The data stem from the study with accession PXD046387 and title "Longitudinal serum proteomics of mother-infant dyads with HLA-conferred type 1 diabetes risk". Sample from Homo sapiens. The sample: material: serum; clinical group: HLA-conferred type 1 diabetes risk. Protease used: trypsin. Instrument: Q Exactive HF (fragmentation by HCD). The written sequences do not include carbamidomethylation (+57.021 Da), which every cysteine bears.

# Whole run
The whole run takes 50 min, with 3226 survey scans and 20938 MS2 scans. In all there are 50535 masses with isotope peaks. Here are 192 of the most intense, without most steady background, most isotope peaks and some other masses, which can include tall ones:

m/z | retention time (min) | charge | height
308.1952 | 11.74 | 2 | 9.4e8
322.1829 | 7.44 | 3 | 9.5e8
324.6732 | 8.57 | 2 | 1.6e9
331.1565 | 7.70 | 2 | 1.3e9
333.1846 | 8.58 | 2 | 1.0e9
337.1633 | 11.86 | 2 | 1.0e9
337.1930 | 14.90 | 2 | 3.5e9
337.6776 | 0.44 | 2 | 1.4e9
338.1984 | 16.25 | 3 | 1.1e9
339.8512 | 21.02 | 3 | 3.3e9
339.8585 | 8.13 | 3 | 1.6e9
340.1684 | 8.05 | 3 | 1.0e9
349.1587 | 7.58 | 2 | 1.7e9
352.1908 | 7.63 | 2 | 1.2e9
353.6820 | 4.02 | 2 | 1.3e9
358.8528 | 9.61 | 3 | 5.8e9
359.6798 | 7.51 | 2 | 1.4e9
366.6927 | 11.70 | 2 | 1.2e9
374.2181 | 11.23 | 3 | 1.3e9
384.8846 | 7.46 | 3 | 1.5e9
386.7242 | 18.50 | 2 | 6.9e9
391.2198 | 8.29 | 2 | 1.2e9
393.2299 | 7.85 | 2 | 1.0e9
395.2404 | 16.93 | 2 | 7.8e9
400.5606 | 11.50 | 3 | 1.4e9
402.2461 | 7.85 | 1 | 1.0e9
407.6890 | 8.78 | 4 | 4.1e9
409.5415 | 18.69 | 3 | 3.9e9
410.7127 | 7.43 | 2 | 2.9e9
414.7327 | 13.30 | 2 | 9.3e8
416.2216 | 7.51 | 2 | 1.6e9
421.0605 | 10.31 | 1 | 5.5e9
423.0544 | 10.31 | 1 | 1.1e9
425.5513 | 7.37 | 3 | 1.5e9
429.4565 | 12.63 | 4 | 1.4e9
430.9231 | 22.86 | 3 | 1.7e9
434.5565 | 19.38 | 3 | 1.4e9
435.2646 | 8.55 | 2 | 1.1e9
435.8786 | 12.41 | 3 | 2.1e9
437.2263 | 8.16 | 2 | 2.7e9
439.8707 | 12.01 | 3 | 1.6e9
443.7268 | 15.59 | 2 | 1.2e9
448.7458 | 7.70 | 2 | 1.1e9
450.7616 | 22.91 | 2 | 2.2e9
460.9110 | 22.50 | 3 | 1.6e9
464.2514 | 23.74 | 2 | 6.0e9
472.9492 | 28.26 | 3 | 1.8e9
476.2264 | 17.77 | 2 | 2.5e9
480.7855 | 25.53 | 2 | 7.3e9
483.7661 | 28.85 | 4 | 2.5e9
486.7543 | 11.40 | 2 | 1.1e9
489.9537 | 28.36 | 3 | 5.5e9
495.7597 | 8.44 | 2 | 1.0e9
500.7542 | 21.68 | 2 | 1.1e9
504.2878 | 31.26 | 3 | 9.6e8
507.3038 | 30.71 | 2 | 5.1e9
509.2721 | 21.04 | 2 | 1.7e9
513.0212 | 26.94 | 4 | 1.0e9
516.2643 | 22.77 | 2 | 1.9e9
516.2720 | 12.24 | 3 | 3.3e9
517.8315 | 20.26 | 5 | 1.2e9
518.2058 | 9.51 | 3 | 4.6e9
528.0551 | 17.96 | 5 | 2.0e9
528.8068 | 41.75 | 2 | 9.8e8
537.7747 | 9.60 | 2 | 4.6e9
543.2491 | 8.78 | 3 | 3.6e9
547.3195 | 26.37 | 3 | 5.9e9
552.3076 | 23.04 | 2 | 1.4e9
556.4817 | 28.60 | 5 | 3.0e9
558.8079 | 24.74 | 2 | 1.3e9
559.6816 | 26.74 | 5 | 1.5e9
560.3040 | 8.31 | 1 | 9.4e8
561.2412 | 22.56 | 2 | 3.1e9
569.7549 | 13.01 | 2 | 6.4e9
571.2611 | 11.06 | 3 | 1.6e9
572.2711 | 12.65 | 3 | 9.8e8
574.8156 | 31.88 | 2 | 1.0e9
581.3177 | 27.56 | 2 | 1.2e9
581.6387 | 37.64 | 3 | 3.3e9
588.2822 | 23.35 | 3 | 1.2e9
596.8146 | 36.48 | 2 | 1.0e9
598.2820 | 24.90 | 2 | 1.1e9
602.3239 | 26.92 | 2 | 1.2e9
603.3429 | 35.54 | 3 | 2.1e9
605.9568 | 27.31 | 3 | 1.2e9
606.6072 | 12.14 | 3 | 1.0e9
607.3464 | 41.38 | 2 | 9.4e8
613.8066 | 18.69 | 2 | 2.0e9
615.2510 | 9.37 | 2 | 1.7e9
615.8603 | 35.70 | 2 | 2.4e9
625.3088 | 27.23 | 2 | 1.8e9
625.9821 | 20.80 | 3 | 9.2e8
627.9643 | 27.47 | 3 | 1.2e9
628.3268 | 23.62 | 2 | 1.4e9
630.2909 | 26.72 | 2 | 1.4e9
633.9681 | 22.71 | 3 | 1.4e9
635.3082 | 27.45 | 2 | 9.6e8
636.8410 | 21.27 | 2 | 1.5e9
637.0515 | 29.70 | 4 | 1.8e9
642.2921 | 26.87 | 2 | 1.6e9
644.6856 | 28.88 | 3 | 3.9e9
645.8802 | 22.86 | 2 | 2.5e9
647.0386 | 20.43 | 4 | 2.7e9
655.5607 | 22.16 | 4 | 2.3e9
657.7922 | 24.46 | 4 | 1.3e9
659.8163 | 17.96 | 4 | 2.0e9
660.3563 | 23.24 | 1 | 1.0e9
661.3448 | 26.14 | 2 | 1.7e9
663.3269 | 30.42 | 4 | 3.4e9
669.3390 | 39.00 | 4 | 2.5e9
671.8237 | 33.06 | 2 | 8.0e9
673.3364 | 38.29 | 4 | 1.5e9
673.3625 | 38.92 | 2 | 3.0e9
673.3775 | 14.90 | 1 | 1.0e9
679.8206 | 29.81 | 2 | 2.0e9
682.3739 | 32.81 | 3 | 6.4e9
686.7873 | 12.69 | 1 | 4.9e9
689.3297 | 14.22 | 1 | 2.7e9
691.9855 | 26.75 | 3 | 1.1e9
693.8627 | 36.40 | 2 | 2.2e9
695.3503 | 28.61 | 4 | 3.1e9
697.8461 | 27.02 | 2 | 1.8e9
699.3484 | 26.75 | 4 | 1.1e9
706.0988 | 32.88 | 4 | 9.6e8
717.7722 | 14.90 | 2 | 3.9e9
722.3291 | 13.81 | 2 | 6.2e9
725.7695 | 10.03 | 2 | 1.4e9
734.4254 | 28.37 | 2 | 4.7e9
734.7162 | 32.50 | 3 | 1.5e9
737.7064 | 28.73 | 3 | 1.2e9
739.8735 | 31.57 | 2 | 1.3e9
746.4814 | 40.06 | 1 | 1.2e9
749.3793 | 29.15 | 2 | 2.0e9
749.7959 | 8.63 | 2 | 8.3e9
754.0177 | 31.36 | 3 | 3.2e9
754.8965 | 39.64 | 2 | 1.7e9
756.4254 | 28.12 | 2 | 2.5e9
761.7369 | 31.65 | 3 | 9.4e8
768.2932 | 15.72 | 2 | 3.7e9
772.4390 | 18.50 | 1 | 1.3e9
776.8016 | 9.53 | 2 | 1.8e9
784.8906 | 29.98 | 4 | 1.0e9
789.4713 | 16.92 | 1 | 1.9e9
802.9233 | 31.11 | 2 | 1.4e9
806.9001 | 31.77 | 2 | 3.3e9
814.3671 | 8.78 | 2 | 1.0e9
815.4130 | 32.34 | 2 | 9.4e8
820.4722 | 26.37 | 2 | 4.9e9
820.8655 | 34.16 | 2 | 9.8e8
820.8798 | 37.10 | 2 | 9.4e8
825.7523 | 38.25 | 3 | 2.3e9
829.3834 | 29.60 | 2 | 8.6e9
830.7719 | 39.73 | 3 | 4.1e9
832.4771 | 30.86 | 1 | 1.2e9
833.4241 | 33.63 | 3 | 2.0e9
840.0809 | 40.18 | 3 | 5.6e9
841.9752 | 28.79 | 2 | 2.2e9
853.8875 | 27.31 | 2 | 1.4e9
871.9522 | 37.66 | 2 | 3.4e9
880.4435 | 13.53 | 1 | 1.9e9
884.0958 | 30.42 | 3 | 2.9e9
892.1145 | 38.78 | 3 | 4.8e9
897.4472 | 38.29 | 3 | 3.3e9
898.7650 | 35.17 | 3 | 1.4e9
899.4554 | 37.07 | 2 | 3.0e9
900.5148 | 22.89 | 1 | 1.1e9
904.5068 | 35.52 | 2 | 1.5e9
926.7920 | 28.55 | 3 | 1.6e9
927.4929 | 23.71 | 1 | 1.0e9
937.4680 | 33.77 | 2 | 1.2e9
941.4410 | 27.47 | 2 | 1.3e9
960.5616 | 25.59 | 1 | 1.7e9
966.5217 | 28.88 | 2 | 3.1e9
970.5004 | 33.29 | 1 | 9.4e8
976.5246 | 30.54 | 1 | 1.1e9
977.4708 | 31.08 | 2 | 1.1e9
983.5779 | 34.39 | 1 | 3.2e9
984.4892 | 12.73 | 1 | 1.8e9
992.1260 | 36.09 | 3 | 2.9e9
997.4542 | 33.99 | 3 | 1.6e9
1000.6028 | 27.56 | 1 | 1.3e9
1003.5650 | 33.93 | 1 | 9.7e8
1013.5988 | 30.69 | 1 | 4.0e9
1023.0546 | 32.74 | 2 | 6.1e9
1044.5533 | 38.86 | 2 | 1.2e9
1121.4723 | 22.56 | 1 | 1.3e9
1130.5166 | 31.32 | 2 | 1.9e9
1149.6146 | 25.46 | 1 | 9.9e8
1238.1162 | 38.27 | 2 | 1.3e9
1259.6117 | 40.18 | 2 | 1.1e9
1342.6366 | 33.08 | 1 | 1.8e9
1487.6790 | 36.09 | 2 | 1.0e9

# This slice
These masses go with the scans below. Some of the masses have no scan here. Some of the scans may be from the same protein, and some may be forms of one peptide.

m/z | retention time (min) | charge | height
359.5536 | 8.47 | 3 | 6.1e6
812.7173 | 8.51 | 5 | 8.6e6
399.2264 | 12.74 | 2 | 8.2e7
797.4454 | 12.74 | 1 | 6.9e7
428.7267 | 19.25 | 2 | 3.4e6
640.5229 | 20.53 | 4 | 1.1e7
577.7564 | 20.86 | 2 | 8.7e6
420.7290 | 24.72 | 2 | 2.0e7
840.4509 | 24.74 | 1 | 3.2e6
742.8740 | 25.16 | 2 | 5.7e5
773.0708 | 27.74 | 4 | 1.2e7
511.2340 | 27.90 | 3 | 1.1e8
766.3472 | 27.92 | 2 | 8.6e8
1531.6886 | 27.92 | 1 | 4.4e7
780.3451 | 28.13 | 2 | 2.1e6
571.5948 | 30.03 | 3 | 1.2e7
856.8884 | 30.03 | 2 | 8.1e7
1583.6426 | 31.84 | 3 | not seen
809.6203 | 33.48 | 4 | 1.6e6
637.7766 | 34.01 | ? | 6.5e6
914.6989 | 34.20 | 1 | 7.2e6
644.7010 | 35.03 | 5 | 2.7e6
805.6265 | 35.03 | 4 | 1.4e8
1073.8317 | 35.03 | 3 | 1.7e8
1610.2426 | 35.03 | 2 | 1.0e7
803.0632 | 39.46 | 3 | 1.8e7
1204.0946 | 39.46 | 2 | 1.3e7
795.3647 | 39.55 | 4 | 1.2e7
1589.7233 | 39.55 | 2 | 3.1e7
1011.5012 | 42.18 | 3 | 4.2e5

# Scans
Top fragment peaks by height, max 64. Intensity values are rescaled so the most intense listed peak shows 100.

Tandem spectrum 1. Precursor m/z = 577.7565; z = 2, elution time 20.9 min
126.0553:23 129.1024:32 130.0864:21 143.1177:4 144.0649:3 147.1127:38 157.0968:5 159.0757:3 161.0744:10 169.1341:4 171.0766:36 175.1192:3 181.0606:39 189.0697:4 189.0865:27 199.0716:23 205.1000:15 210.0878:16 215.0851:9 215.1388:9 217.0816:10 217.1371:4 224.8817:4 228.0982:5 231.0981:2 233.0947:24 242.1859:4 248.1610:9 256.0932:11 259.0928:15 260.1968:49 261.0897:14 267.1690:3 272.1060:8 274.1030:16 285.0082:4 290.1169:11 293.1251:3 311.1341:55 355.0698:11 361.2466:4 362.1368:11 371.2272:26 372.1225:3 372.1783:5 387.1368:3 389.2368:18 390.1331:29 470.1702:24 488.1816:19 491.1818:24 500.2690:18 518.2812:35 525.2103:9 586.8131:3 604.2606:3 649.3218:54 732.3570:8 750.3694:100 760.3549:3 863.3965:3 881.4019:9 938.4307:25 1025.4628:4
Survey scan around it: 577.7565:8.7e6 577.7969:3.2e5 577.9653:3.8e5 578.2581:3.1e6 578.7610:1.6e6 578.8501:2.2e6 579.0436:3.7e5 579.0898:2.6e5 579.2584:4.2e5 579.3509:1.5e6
Match: ESGMTMEELK
Assignment confidence: near certain
Runners-up: none
Ions assigned: y1 +K = 147.1127, y2 +L = 260.1968, y3 +E = 389.2368, y4 +E = 518.2812, y5 +M = 649.3218, y6 +T = 750.3694, y7 +M = 881.4019, y8 +G = 938.4307, y9 +S = 1025.4628, b2 +ES = 217.0816, b3 +G = 274.1030, y1-H2O = 129.1024, y1-NH3 = 130.0864, y2-H2O = 242.1859, y3-H2O = 371.2272, y4-H2O = 500.2690, y6-H2O = 732.3570, y7-H2O = 863.3965, b2-H2O = 199.0716, b3-H2O = 256.0932, b4-H2O = 387.1368, b5-H2O = 488.1816, a2 = 189.0865, GM-CO internal = 161.0744, GM internal = 189.0697, MT-CO internal = 205.1000, MT-H2O internal = 215.0851, EE-CO internal = 231.0981, MT internal = 233.0947, EE internal = 259.0928, ME internal = 261.0897, GMT-H2O internal = 272.1060, GMT internal = 290.1169, TME internal = 362.1368, MEE-H2O internal = 372.1225, EEL internal = 372.1783, MEE internal = 390.1331, TMEE internal = 491.1818

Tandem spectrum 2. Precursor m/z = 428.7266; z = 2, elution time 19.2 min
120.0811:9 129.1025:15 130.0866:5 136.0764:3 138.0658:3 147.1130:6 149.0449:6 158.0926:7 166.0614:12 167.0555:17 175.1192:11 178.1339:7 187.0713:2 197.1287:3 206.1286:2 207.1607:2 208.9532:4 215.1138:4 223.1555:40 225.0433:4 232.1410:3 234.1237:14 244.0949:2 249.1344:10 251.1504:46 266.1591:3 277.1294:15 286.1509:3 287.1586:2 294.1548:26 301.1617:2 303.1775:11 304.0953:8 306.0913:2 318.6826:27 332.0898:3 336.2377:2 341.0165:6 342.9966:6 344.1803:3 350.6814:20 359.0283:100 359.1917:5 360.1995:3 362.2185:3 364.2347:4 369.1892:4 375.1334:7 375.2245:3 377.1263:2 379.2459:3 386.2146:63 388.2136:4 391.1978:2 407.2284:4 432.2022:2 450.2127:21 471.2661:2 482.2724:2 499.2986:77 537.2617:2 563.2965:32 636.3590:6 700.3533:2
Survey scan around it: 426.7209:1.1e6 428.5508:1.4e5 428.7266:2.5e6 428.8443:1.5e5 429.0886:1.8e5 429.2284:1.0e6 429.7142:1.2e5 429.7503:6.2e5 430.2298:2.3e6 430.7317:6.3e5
Match: (carb)-LHIM(ox)AGR
Assignment confidence: very likely
Runners-up: none
Ions assigned: y1 +R = 175.1192, y2 +G = 232.1410, y3 +A = 303.1775, y4 +M(ox) = 450.2127, y5 +I = 563.2965, y6 +H = 700.3533, y6++ = 350.6814, b2 +(carb)-LH = 294.1548, y1-NH3 = 158.0926, y2-NH3 = 215.1138, y3-NH3 = 286.1509, y4-CH4SO = 386.2146, y4-H2O = 432.2022, y5-CH4SO = 499.2986, y6-CH4SO = 636.3590, y6-CH4SO++ = 318.6826, a1 = 129.1025, a2 = 266.1591, a3 = 379.2459

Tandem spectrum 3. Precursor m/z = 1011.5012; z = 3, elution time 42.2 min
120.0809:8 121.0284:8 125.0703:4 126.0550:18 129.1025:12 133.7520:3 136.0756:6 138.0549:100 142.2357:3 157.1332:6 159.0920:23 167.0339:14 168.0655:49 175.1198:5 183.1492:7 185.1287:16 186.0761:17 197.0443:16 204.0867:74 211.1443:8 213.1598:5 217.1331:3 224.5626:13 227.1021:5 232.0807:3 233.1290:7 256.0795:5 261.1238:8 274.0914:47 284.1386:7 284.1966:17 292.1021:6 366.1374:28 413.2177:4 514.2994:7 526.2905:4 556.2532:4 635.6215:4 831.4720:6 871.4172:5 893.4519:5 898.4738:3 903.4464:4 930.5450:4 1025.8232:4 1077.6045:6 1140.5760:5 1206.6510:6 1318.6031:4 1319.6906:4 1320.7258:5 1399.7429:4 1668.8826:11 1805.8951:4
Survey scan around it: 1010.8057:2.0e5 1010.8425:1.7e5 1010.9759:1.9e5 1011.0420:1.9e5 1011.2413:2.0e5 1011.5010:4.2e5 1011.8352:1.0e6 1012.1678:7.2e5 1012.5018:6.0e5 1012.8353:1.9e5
Match: LPWPEWMGVMHGYEIEFVFGLPLER
Assignment confidence: very likely
Runners-up: none
Ions assigned: y1 +R = 175.1198, y4 +PLE = 514.2994, y7 +FGL = 831.4720, y8 +V = 930.5450, y9 +F = 1077.6045, y10 +E = 1206.6510, y14 = 1668.8826, y15 +H = 1805.8951, b2 +LP = 211.1443, a2 = 183.1492, immonium F = 120.0809, immonium Y = 136.0756, immonium W = 159.0920

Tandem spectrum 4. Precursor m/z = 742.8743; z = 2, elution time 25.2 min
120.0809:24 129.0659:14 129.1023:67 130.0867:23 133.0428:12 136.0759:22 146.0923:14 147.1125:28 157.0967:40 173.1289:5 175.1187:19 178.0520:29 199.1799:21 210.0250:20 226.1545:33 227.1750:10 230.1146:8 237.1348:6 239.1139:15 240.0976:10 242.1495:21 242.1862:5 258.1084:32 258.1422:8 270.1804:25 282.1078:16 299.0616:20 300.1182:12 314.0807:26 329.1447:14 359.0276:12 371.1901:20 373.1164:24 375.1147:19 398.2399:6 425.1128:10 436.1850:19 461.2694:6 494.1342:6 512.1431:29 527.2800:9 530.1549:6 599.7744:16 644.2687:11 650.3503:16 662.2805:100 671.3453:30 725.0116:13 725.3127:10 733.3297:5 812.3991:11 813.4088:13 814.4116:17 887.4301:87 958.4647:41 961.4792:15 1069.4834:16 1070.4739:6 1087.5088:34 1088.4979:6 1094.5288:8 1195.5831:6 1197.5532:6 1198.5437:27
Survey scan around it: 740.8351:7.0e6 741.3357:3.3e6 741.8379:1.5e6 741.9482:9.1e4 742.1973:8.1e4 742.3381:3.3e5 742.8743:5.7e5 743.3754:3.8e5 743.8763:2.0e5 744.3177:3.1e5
Match: (carb)-LIQEAPKPECEK
Assignment confidence: very likely
Runners-up: none
Ions assigned: y1 +K = 147.1125, y3 +CE = 436.1850, y5 +PE = 662.2805, y7 +PK = 887.4301, y8 +A = 958.4647, y9 +E = 1087.5088, b1 +(carb)-L = 157.0967, b2 +I = 270.1804, b3 +Q = 398.2399, b4 +E = 527.2800, y1-NH3 = 130.0867, y2-H2O = 258.1422, y5-H2O = 644.2687, y9-NH3 = 1070.4739, y10-H2O = 1197.5532, y10-NH3 = 1198.5437, y10-NH3++ = 599.7744, a1 = 129.1023, a2 = 242.1862, PK internal = 226.1545, QE-CO internal = 230.1146, QE-H2O internal = 240.0976, IQ internal = 242.1495, QE internal = 258.1084, QEA internal = 329.1447, IQE internal = 371.1901, immonium C(cam) = 133.0428

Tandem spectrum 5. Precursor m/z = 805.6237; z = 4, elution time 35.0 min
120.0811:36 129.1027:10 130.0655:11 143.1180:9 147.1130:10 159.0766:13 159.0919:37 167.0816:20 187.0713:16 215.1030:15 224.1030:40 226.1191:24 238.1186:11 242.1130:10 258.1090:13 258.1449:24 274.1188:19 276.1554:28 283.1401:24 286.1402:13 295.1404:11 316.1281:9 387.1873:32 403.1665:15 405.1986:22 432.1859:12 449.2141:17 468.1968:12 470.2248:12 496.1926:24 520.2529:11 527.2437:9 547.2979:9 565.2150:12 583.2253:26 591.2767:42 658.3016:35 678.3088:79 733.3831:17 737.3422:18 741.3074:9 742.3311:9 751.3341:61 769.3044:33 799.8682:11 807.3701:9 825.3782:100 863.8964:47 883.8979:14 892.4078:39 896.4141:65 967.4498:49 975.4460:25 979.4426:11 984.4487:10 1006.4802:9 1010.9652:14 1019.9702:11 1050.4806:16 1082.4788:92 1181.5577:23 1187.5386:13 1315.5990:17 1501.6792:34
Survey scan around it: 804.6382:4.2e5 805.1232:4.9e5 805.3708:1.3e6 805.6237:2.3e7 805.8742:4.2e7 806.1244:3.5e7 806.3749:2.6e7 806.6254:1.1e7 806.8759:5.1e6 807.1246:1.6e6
Match: DGWHSWPIAHQWPQGPSAVDAAFSWEEK
Assignment confidence: near certain
Runners-up: none
Ions assigned: y1 +K = 147.1130, y2 +E = 276.1554, y3 +E = 405.1986, y4 +W = 591.2767, y5 +S = 678.3088, y6 +F = 825.3782, y7 +A = 896.4141, y8 +A = 967.4498, y9 +D = 1082.4788, y10 +V = 1181.5577, b4 = 496.1926, b5 +S = 583.2253, b6 +W = 769.3044, b8 +PI = 979.4426, b9 +A = 1050.4806, b10 +H = 1187.5386, b11 +Q = 1315.5990, b11++ = 658.3016, b12 +W = 1501.6792, b12++ = 751.3341, b13++ +P = 799.8682, b14++ +Q = 863.8964, b15++ +G = 892.4078, b17++ +PS = 984.4487, b18++ +A = 1019.9702, y1-H2O = 129.1027, y2-H2O = 258.1449, y3-H2O = 387.1873, y6-H2O = 807.3701, b5-H2O = 565.2150, b12-H2O++ = 742.3311, b15-NH3++ = 883.8979, b17-H2O++ = 975.4460, b18-H2O++ = 1010.9652, a4 = 468.1968, a6 = 741.3074, SA internal = 159.0766, DA internal = 187.0713, VD internal = 215.1030, GPS-H2O internal = 224.1030, PQ internal = 226.1191, GPS internal = 242.1130, DAA internal = 258.1090, SW internal = 274.1188, PQG internal = 283.1401, AVD internal = 286.1402, WE internal = 316.1281, PSAVD internal = 470.2248, PIAHQ internal = 547.2979, PIAHQW internal = 733.3831, immonium F = 120.0811, immonium W = 159.0919

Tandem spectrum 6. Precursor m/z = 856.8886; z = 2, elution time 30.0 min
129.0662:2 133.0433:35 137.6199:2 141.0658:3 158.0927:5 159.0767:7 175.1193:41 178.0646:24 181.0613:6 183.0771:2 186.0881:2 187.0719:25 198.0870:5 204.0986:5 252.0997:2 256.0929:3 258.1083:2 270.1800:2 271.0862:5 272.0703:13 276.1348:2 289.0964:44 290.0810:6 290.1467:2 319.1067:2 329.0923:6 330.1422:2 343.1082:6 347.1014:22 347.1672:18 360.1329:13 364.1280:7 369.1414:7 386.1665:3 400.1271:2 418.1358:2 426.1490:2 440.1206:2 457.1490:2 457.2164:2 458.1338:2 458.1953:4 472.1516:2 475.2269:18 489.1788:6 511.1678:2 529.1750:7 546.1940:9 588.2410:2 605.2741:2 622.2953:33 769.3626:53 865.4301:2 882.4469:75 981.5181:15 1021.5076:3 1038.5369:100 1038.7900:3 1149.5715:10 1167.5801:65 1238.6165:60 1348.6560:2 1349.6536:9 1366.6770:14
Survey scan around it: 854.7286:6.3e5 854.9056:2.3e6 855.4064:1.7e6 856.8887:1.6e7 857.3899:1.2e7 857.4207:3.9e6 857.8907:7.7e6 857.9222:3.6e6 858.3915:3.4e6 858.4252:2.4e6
Match: GECQAEGVLFFQGDR
Assignment confidence: near certain
Runners-up: none
Ions assigned: y1 +R = 175.1193, y2 +D = 290.1467, y3 +G = 347.1672, y4 +Q = 475.2269, y5 +F = 622.2953, y6 +F = 769.3626, y7 +L = 882.4469, y8 +V = 981.5181, y9 +G = 1038.5369, y10 +E = 1167.5801, y11 +A = 1238.6165, y12 +Q = 1366.6770, b2 +GE = 187.0719, b3 +C = 347.1014, b5 +QA = 546.1940, y1-NH3 = 158.0927, y3-NH3 = 330.1422, y4-H2O = 457.2164, y4-NH3 = 458.1953, y5-NH3 = 605.2741, y9-NH3 = 1021.5076, y10-H2O = 1149.5715, y12-H2O = 1348.6560, y12-NH3 = 1349.6536, b3-H2O = 329.0923, b4-H2O = 457.1490, b4-NH3 = 458.1338, b5-NH3 = 529.1750, a2 = 159.0767, a3 = 319.1067, QG internal = 186.0881, AEG internal = 258.1083, GVL internal = 270.1800, EC-H2O internal = 272.0703, FQ internal = 276.1348, CQ internal = 289.0964, EC internal = 290.0810, CQA internal = 360.1329, QAEG internal = 386.1665, ECQA internal = 489.1788, immonium C(cam) = 133.0433

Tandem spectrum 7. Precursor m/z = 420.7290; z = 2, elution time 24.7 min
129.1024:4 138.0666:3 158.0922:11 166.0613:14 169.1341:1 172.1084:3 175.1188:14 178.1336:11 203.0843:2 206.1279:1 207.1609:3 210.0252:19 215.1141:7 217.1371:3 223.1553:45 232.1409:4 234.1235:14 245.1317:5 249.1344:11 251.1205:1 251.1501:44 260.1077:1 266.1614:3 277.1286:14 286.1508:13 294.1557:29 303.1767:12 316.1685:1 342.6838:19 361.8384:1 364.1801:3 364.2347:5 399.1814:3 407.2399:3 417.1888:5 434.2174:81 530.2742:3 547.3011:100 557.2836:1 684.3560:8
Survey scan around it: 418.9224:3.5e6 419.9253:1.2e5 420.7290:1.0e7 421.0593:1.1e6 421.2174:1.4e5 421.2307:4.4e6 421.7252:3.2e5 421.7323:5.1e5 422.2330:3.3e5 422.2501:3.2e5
Against scan 2, this peptide measures about 16.00 Da lighter. The peaks in common include that scan's b2, y1, y2 and y3. Shifted by that mass, divided by the ion's charge: scan 2's y4 to 434.2174, y5 to 547.3011, y6 to 684.3560, y6++ to 342.6838.
Match: (carb)-LHIMAGR
Assignment confidence: very likely
Runners-up: none
Ions assigned: y1 +R = 175.1188, y2 +G = 232.1409, y3 +A = 303.1767, y4 +M = 434.2174, y5 +I = 547.3011, y6 +H = 684.3560, y6++ = 342.6838, b2 +(carb)-LH = 294.1557, b3 +I = 407.2399, y1-NH3 = 158.0922, y2-NH3 = 215.1141, y3-NH3 = 286.1508, y4-NH3 = 417.1888, y5-NH3 = 530.2742, a1 = 129.1024, a2 = 266.1614, MA internal = 203.0843, IM-CO internal = 217.1371, HI-CO internal = 223.1553, IM internal = 245.1317, HI internal = 251.1501, MAG internal = 260.1077, IMA internal = 316.1685

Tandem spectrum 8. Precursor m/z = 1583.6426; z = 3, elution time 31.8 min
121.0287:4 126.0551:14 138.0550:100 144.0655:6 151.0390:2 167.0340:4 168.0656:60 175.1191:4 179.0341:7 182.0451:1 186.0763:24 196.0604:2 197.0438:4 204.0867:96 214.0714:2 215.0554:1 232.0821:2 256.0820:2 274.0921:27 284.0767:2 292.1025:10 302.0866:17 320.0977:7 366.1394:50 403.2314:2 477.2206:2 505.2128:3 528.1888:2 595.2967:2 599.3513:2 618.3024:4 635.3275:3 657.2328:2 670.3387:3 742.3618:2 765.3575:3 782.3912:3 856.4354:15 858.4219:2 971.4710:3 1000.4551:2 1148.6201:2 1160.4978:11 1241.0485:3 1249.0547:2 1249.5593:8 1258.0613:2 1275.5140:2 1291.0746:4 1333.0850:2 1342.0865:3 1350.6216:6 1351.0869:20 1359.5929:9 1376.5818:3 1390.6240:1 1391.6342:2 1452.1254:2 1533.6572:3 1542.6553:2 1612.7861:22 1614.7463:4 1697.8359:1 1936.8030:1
Match: QQQHLFGSNVTDCSGNFCLFR carrying about 2232 Da of N-glycan of unsettled composition, taking the precursor as the M+2 isotope peak
Assignment confidence: very likely
Runners-up: none
Ions assigned: y1 +R = 175.1191, y4 +CLF = 595.2967, y5 +F = 742.3618, y8 +SGN = 1000.4551, y9 +C = 1160.4978, y10 +D = 1275.5140, y11 +T = 1376.5818, b5 = 635.3275, b6 +F = 782.3912, b4-NH3 = 505.2128, b5-NH3 = 618.3024, b6-NH3 = 765.3575, HexNAc fragment = 138.0550, HexNAc fragment = 144.0655, HexNAc-2H2O = 168.0656, HexNAc-H2O = 186.0763, HexNAc = 204.0867, HexHexNAc = 366.1394, Hex2HexNAc = 528.1888, Y0++ = 1258.0613, Y1++ = 1359.5929

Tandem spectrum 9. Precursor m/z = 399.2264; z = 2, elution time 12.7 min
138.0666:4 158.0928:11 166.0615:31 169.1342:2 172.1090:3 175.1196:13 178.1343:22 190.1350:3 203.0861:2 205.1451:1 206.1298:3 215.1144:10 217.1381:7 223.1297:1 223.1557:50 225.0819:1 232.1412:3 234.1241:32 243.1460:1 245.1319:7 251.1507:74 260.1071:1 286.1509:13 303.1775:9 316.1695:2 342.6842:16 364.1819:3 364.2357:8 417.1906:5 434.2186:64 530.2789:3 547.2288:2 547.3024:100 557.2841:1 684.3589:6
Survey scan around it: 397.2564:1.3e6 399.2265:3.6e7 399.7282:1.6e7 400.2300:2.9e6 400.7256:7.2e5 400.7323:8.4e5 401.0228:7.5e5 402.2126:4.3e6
Against scan 7, this peptide measures about 43.01 Da lighter. Recurring here: that scan's y1, y2, y3, y4, y5, y6 and y6++. Moved by the same mass: that scan's b2 to 251.1507, b3 to 364.2357.
Match: LHIMAGR
Assignment confidence: near certain
Runners-up: none
Ions assigned: y1 +R = 175.1196, y2 +G = 232.1412, y3 +A = 303.1775, y4 +M = 434.2186, y5 +I = 547.3024, y6 +H = 684.3589, y6++ = 342.6842, b2 +LH = 251.1507, b3 +I = 364.2357, y1-NH3 = 158.0928, y2-NH3 = 215.1144, y3-NH3 = 286.1509, y4-NH3 = 417.1906, y5-NH3 = 530.2789, a2 = 223.1557, MA internal = 203.0861, IM-CO internal = 217.1381, IM internal = 245.1319, MAG internal = 260.1071, IMA internal = 316.1695

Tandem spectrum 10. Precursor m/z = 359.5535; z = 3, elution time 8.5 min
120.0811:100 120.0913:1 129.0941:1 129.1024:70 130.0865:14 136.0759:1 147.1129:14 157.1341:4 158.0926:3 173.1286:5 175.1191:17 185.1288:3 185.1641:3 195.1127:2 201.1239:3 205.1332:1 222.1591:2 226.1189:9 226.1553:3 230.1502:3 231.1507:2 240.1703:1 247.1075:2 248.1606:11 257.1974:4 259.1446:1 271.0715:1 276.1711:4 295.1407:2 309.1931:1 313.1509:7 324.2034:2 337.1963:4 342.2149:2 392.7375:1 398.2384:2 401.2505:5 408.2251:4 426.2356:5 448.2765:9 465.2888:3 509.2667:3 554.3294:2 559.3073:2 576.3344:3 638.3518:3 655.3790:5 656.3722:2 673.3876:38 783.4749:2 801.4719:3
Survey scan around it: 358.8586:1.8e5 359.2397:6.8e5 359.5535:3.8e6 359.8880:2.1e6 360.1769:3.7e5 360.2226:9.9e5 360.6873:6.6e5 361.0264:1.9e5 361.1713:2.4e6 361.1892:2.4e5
Match: FKKPQSLTK
Assignment confidence: near certain
Runners-up: none
Ions assigned: y1 +K = 147.1129, y2 +T = 248.1606, y4 +SL = 448.2765, y5 +Q = 576.3344, y6 +P = 673.3876, y6++ = 337.1963, y8++ +KK = 465.2888, b2 +FK = 276.1711, y1-H2O = 129.1024, y1-NH3 = 130.0865, y2-H2O = 230.1502, y5-NH3 = 559.3073, y6-H2O = 655.3790, y7-H2O = 783.4749, b2-NH3 = 259.1446, SL-CO internal = 173.1286, SL internal = 201.1239, PQ internal = 226.1189, KP internal = 226.1553, KK internal = 257.1974, PQS-H2O internal = 295.1407, PQS internal = 313.1509, PQSL internal = 426.2356, immonium F = 120.0811

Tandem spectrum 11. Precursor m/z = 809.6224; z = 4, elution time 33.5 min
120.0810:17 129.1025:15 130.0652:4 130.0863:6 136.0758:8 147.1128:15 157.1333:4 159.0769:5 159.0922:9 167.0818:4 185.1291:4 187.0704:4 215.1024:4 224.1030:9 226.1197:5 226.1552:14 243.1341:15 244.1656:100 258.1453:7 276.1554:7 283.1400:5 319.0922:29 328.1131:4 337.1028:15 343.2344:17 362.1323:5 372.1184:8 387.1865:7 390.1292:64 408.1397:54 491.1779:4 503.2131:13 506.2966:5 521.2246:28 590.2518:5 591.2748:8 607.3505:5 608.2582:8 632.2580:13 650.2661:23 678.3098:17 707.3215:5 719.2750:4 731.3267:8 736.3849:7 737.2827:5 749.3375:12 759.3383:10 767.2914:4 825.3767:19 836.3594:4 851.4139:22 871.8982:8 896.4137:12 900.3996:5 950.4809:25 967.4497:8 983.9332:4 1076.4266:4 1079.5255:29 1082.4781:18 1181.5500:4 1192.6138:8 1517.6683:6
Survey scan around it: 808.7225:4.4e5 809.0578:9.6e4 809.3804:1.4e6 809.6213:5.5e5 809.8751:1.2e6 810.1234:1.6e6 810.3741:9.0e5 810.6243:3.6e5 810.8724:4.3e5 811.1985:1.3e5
Match: DGW(ox)HSWPIAHQWPQGPSAVDAAFSWEEK
Assignment confidence: long shot
Runners-up: DGWHSW(ox)PIAHQWPQGPSAVDAAFSWEEK - long shot
Ions assigned (top candidate): y1 +K = 147.1128, y2 +E = 276.1554, y4 +WE = 591.2748, y5 +S = 678.3098, y6 +F = 825.3767, y7 +A = 896.4137, y8 +A = 967.4497, y9 +D = 1082.4781, y10 +V = 1181.5500, b12 = 1517.6683, b12++ = 759.3383, b14++ +PQ = 871.8982, b15++ +G = 900.3996, y1-H2O = 129.1025, y1-NH3 = 130.0863, y2-H2O = 258.1453, y3-H2O = 387.1865, b6-H2O = 767.2914, b17-NH3++ = 983.9332, PQG internal = 283.1400, immonium F = 120.0810, immonium W = 159.0922

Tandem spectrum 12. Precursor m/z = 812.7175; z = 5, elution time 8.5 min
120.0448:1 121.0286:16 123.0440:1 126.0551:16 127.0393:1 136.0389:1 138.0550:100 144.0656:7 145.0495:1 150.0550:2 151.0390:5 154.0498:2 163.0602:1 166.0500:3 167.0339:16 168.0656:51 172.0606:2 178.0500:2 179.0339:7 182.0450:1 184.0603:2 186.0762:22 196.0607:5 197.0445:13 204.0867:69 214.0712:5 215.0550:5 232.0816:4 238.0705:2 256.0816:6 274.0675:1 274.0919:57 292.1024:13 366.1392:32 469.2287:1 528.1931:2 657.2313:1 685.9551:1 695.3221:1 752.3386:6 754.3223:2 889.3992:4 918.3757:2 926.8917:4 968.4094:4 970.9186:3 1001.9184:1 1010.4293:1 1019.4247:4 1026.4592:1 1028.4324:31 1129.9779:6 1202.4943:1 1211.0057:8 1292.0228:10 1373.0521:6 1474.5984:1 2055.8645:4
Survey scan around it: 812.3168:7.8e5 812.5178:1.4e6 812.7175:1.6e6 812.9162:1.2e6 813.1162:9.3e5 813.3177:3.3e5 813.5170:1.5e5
Match: no confident match

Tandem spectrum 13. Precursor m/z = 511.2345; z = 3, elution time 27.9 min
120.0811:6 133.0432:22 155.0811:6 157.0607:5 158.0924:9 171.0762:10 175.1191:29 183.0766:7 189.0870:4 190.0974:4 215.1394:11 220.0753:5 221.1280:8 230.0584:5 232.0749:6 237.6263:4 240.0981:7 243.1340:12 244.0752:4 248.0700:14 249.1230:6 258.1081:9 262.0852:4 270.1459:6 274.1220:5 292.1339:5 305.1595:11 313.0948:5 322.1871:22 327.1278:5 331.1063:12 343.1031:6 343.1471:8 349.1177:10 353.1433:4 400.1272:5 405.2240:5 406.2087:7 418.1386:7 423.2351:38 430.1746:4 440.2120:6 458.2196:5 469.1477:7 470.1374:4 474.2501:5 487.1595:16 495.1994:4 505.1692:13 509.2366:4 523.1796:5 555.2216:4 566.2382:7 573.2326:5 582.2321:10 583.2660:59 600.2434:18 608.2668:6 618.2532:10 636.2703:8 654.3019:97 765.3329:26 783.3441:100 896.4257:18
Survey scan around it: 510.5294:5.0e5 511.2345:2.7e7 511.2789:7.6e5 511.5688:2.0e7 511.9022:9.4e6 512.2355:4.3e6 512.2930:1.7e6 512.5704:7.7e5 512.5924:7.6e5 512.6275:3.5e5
Match: CSTSSLLEACTFR
Assignment confidence: near certain
Runners-up: none
Ions assigned: y1 +R = 175.1191, y2 +F = 322.1871, y3 +T = 423.2351, y4 +C = 583.2660, y4++ = 292.1339, y5 +A = 654.3019, y6 +E = 783.3441, y7 +L = 896.4257, b2 +CS = 248.0700, b3 +T = 349.1177, b5 +SS = 523.1796, b6 +L = 636.2703, y1-NH3 = 158.0924, y2-NH3 = 305.1595, y3-H2O = 405.2240, y3-NH3 = 406.2087, y4-NH3 = 566.2382, y6-H2O = 765.3329, b2-H2O = 230.0584, b3-H2O = 331.1063, b4-H2O = 418.1386, b5-H2O = 505.1692, b6-H2O = 618.2532, a1 = 133.0432, a2 = 220.0753, a6 = 608.2668, ST-H2O internal = 171.0762, ST internal = 189.0870, LE-CO internal = 215.1394, TF-CO internal = 221.1280, AC internal = 232.0749, LE internal = 243.1340, CT-H2O internal = 244.0752, TF internal = 249.1230, CT internal = 262.0852, immonium F = 120.0811

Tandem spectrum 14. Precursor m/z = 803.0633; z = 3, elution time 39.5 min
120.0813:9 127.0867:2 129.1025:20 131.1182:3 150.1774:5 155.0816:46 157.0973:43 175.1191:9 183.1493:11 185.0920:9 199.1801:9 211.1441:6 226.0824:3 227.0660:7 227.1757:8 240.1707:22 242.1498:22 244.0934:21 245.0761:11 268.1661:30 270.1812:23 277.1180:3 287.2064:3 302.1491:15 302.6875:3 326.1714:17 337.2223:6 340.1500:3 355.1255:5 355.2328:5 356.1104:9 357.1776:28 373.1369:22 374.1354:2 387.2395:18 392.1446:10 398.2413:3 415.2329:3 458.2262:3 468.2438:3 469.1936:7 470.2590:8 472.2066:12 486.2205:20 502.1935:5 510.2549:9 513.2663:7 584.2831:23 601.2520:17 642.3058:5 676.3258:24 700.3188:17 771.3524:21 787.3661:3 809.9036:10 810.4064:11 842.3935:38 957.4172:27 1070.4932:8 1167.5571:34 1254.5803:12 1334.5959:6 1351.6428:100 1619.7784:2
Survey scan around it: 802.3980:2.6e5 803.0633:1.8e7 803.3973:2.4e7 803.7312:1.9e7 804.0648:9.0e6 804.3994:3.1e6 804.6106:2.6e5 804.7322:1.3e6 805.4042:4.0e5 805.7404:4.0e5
Match: (carb)-LLQDEFPGIPSPLDAAVECHR
Assignment confidence: very likely
Runners-up: none
Ions assigned: y1 +R = 175.1191, y3 +CH = 472.2066, y4 +E = 601.2520, y5 +V = 700.3188, y6 +A = 771.3524, y7 +A = 842.3935, y8 +D = 957.4172, y9 +L = 1070.4932, y10 +P = 1167.5571, y10++ = 584.2831, y11 +S = 1254.5803, y12 +P = 1351.6428, y12++ = 676.3258, y15++ +PGI = 809.9036, b1 +(carb)-L = 157.0973, b2 +L = 270.1812, b3 +Q = 398.2413, b4 +D = 513.2663, b5 +E = 642.3058, b15-NH3 = 1619.7784, a1 = 129.1025, PG-CO internal = 127.0867, PG internal = 155.0816, IP-CO internal = 183.1493, PS internal = 185.0920, IP internal = 211.1441, DE-H2O internal = 227.0660, LQ internal = 242.1498, QD internal = 244.0934, DE internal = 245.0761, PGI internal = 268.1661, EF internal = 277.1180, FPG internal = 302.1491, PLD internal = 326.1714, QDE-H2O internal = 355.1255, LQD internal = 357.1776, QDE internal = 373.1369, DEF-H2O internal = 374.1354, DEF internal = 392.1446, FPGI internal = 415.2329, PLDAA internal = 468.2438, LQDE internal = 486.2205, PSPLD internal = 510.2549, immonium F = 120.0813, y15++ 13C = 810.4064

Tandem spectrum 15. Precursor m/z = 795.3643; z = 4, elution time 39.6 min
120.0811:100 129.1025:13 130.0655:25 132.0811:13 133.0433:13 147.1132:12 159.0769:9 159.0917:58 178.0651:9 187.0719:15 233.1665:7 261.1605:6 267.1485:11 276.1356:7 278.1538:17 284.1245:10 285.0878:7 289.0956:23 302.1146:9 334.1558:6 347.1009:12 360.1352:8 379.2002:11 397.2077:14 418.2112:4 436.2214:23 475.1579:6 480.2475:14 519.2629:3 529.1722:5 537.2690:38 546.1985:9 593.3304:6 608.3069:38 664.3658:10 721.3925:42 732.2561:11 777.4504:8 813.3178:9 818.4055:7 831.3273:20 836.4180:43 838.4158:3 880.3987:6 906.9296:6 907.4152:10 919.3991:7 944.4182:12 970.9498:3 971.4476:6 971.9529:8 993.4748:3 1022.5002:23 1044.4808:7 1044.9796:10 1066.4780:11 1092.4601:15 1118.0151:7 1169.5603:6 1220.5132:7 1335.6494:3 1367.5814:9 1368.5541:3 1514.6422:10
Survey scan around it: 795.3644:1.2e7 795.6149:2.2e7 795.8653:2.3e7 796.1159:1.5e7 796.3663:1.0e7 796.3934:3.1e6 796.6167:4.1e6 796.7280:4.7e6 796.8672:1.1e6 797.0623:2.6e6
Relative to scan 6, this peptide measures about 1465.67 Da heavier. Shared peaks include scan 6's b2, b3 and b5.
Match: GECQAEGVLFFQGDREWFWDLATGTMK
Assignment confidence: near certain
Runners-up: none
Ions assigned: y1 +K = 147.1132, y2 +M = 278.1538, y3 +T = 379.2002, y4 +G = 436.2214, y5 +T = 537.2690, y6 +A = 608.3069, y7 +L = 721.3925, y8 +D = 836.4180, y9 +W = 1022.5002, y10 +F = 1169.5603, y15++ = 906.9296, y16++ +Q = 970.9498, y17++ +F = 1044.4808, y18++ +F = 1118.0151, b2 +GE = 187.0719, b3 +C = 347.1009, b4 +Q = 475.1579, b5 +A = 546.1985, b7 +EG = 732.2561, b8 +V = 831.3273, b9 +L = 944.4182, y1-H2O = 129.1025, y4-H2O = 418.2112, y5-H2O = 519.2629, y8-H2O = 818.4055, b5-NH3 = 529.1722, b8-H2O = 813.3178, b20-H2O++ = 1220.5132, a2 = 159.0769, LF-CO internal = 233.1665, LF internal = 261.1605, FQ internal = 276.1356, CQ internal = 289.0956, WD internal = 302.1146, WF internal = 334.1558, CQA internal = 360.1352, immonium F = 120.0811, immonium C(cam) = 133.0433, immonium W = 159.0917, y16++ 13C = 971.4476, y16++ 13C2 = 971.9529, y17++ 13C = 1044.9796

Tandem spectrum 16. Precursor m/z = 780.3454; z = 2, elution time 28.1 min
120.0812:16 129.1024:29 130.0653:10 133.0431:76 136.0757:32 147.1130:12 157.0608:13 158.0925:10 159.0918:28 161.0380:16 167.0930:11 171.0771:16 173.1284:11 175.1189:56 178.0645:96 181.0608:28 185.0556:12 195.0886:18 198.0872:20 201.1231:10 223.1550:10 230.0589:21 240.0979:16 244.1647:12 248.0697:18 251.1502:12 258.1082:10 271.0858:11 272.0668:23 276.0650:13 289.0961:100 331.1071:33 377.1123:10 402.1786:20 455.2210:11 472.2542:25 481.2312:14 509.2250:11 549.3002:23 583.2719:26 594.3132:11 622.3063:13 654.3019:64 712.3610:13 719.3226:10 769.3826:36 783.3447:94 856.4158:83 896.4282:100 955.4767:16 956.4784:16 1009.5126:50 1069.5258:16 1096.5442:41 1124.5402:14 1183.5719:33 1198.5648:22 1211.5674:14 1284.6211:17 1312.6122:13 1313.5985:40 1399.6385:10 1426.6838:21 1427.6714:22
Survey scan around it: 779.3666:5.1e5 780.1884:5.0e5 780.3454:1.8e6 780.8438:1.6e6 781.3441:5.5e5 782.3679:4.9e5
Compared with scan 13, the neutral mass is about 27.99 Da heavier. Recurring here: that scan's b2, y1, y5, y6 and y7.
Match: CSTS(fo)SLLEACTFR
Assignment confidence: toss-up
Runners-up: CST(fo)SSLLEACTFR - long shot; CSTSS(fo)LLEACTFR - long shot
Ions assigned (top candidate): y1 +R = 175.1189, y5 = 654.3019, y6 +E = 783.3447, y7 +L = 896.4282, y8 +L = 1009.5126, y9 +S = 1096.5442, y10 +S(fo) = 1211.5674, y11 +T = 1312.6122, y12 +S = 1399.6385, b2 +CS = 248.0697, y1-NH3 = 158.0925, b2-H2O = 230.0589, b3-H2O = 331.1071, a1 = 133.0431, immonium F = 120.0812

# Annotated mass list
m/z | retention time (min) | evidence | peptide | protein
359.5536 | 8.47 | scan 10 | FKKPQSLTK | BCHE
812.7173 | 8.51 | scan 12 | unknown | -
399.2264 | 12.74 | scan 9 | LHIMAGR | HPX (or a close relative)
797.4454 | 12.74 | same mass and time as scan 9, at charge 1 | LHIMAGR | HPX (or a close relative)
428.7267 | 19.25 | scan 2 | (carb)-LHIM(ox)AGR | HPX (or a close relative)
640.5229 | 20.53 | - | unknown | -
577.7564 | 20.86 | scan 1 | ESGMTMEELK | C4BPB
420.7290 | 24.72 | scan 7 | (carb)-LHIMAGR | HPX (or a close relative)
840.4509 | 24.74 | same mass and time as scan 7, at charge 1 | (carb)-LHIMAGR | HPX (or a close relative)
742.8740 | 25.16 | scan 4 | (carb)-LIQEAPKPECEK | C4BPB
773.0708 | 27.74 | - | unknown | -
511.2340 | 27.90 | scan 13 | CSTSSLLEACTFR | TF
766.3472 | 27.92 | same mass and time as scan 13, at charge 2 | CSTSSLLEACTFR | TF
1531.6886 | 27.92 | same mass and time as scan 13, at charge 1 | CSTSSLLEACTFR | TF
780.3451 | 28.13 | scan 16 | CSTS(fo)SLLEACTFR (site uncertain) | TF
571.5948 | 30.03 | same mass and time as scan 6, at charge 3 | GECQAEGVLFFQGDR | HPX
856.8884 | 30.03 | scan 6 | GECQAEGVLFFQGDR | HPX
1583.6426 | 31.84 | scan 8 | QQQHLFGSNVTDCSGNFCLFR carrying about 2232 Da of N-glycan of unsettled composition, taking the precursor as the M+2 isotope peak | TF
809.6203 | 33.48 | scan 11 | DGW(ox)HSWPIAHQWPQGPSAVDAAFSWEEK (only a guess) | HPX, if the peptide is right
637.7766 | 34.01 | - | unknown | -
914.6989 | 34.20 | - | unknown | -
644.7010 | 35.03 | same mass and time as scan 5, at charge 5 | DGWHSWPIAHQWPQGPSAVDAAFSWEEK | HPX
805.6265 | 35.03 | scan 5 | DGWHSWPIAHQWPQGPSAVDAAFSWEEK | HPX
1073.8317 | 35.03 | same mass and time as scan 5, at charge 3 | DGWHSWPIAHQWPQGPSAVDAAFSWEEK | HPX
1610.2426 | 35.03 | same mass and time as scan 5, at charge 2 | DGWHSWPIAHQWPQGPSAVDAAFSWEEK | HPX
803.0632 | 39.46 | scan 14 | (carb)-LLQDEFPGIPSPLDAAVECHR | HPX
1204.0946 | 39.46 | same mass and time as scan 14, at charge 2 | (carb)-LLQDEFPGIPSPLDAAVECHR | HPX
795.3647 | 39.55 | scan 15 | GECQAEGVLFFQGDREWFWDLATGTMK | HPX
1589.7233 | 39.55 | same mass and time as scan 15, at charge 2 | GECQAEGVLFFQGDREWFWDLATGTMK | HPX
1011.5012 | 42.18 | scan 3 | LPWPEWMGVMHGYEIEFVFGLPLER | BCHE

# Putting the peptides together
- Scans 1 and 4: 2 peptides of C4b-binding protein beta chain (C4BPB, P20851). These scans cover residues 193-204 and 228-237 of its 252 residues.
- Scans 2, 5, 6, 7, 9, 14 and 15: 5 peptides of Hemopexin (HPX, P02790). These scans cover residues 131-178, 290-317 and 372-378 of its 462 residues. 1 of the peptides could also come from a close relative. Scan 11 may belong here too.
- Scans 3 and 10: 2 peptides of Cholinesterase (BCHE, P06276). These scans cover residues 71-79 and 456-480 of its 602 residues.
- Scans 8, 13 and 16: 2 peptides of Serotransferrin (TF, P02787). These scans cover residues 622-642 and 684-696 of its 698 residues.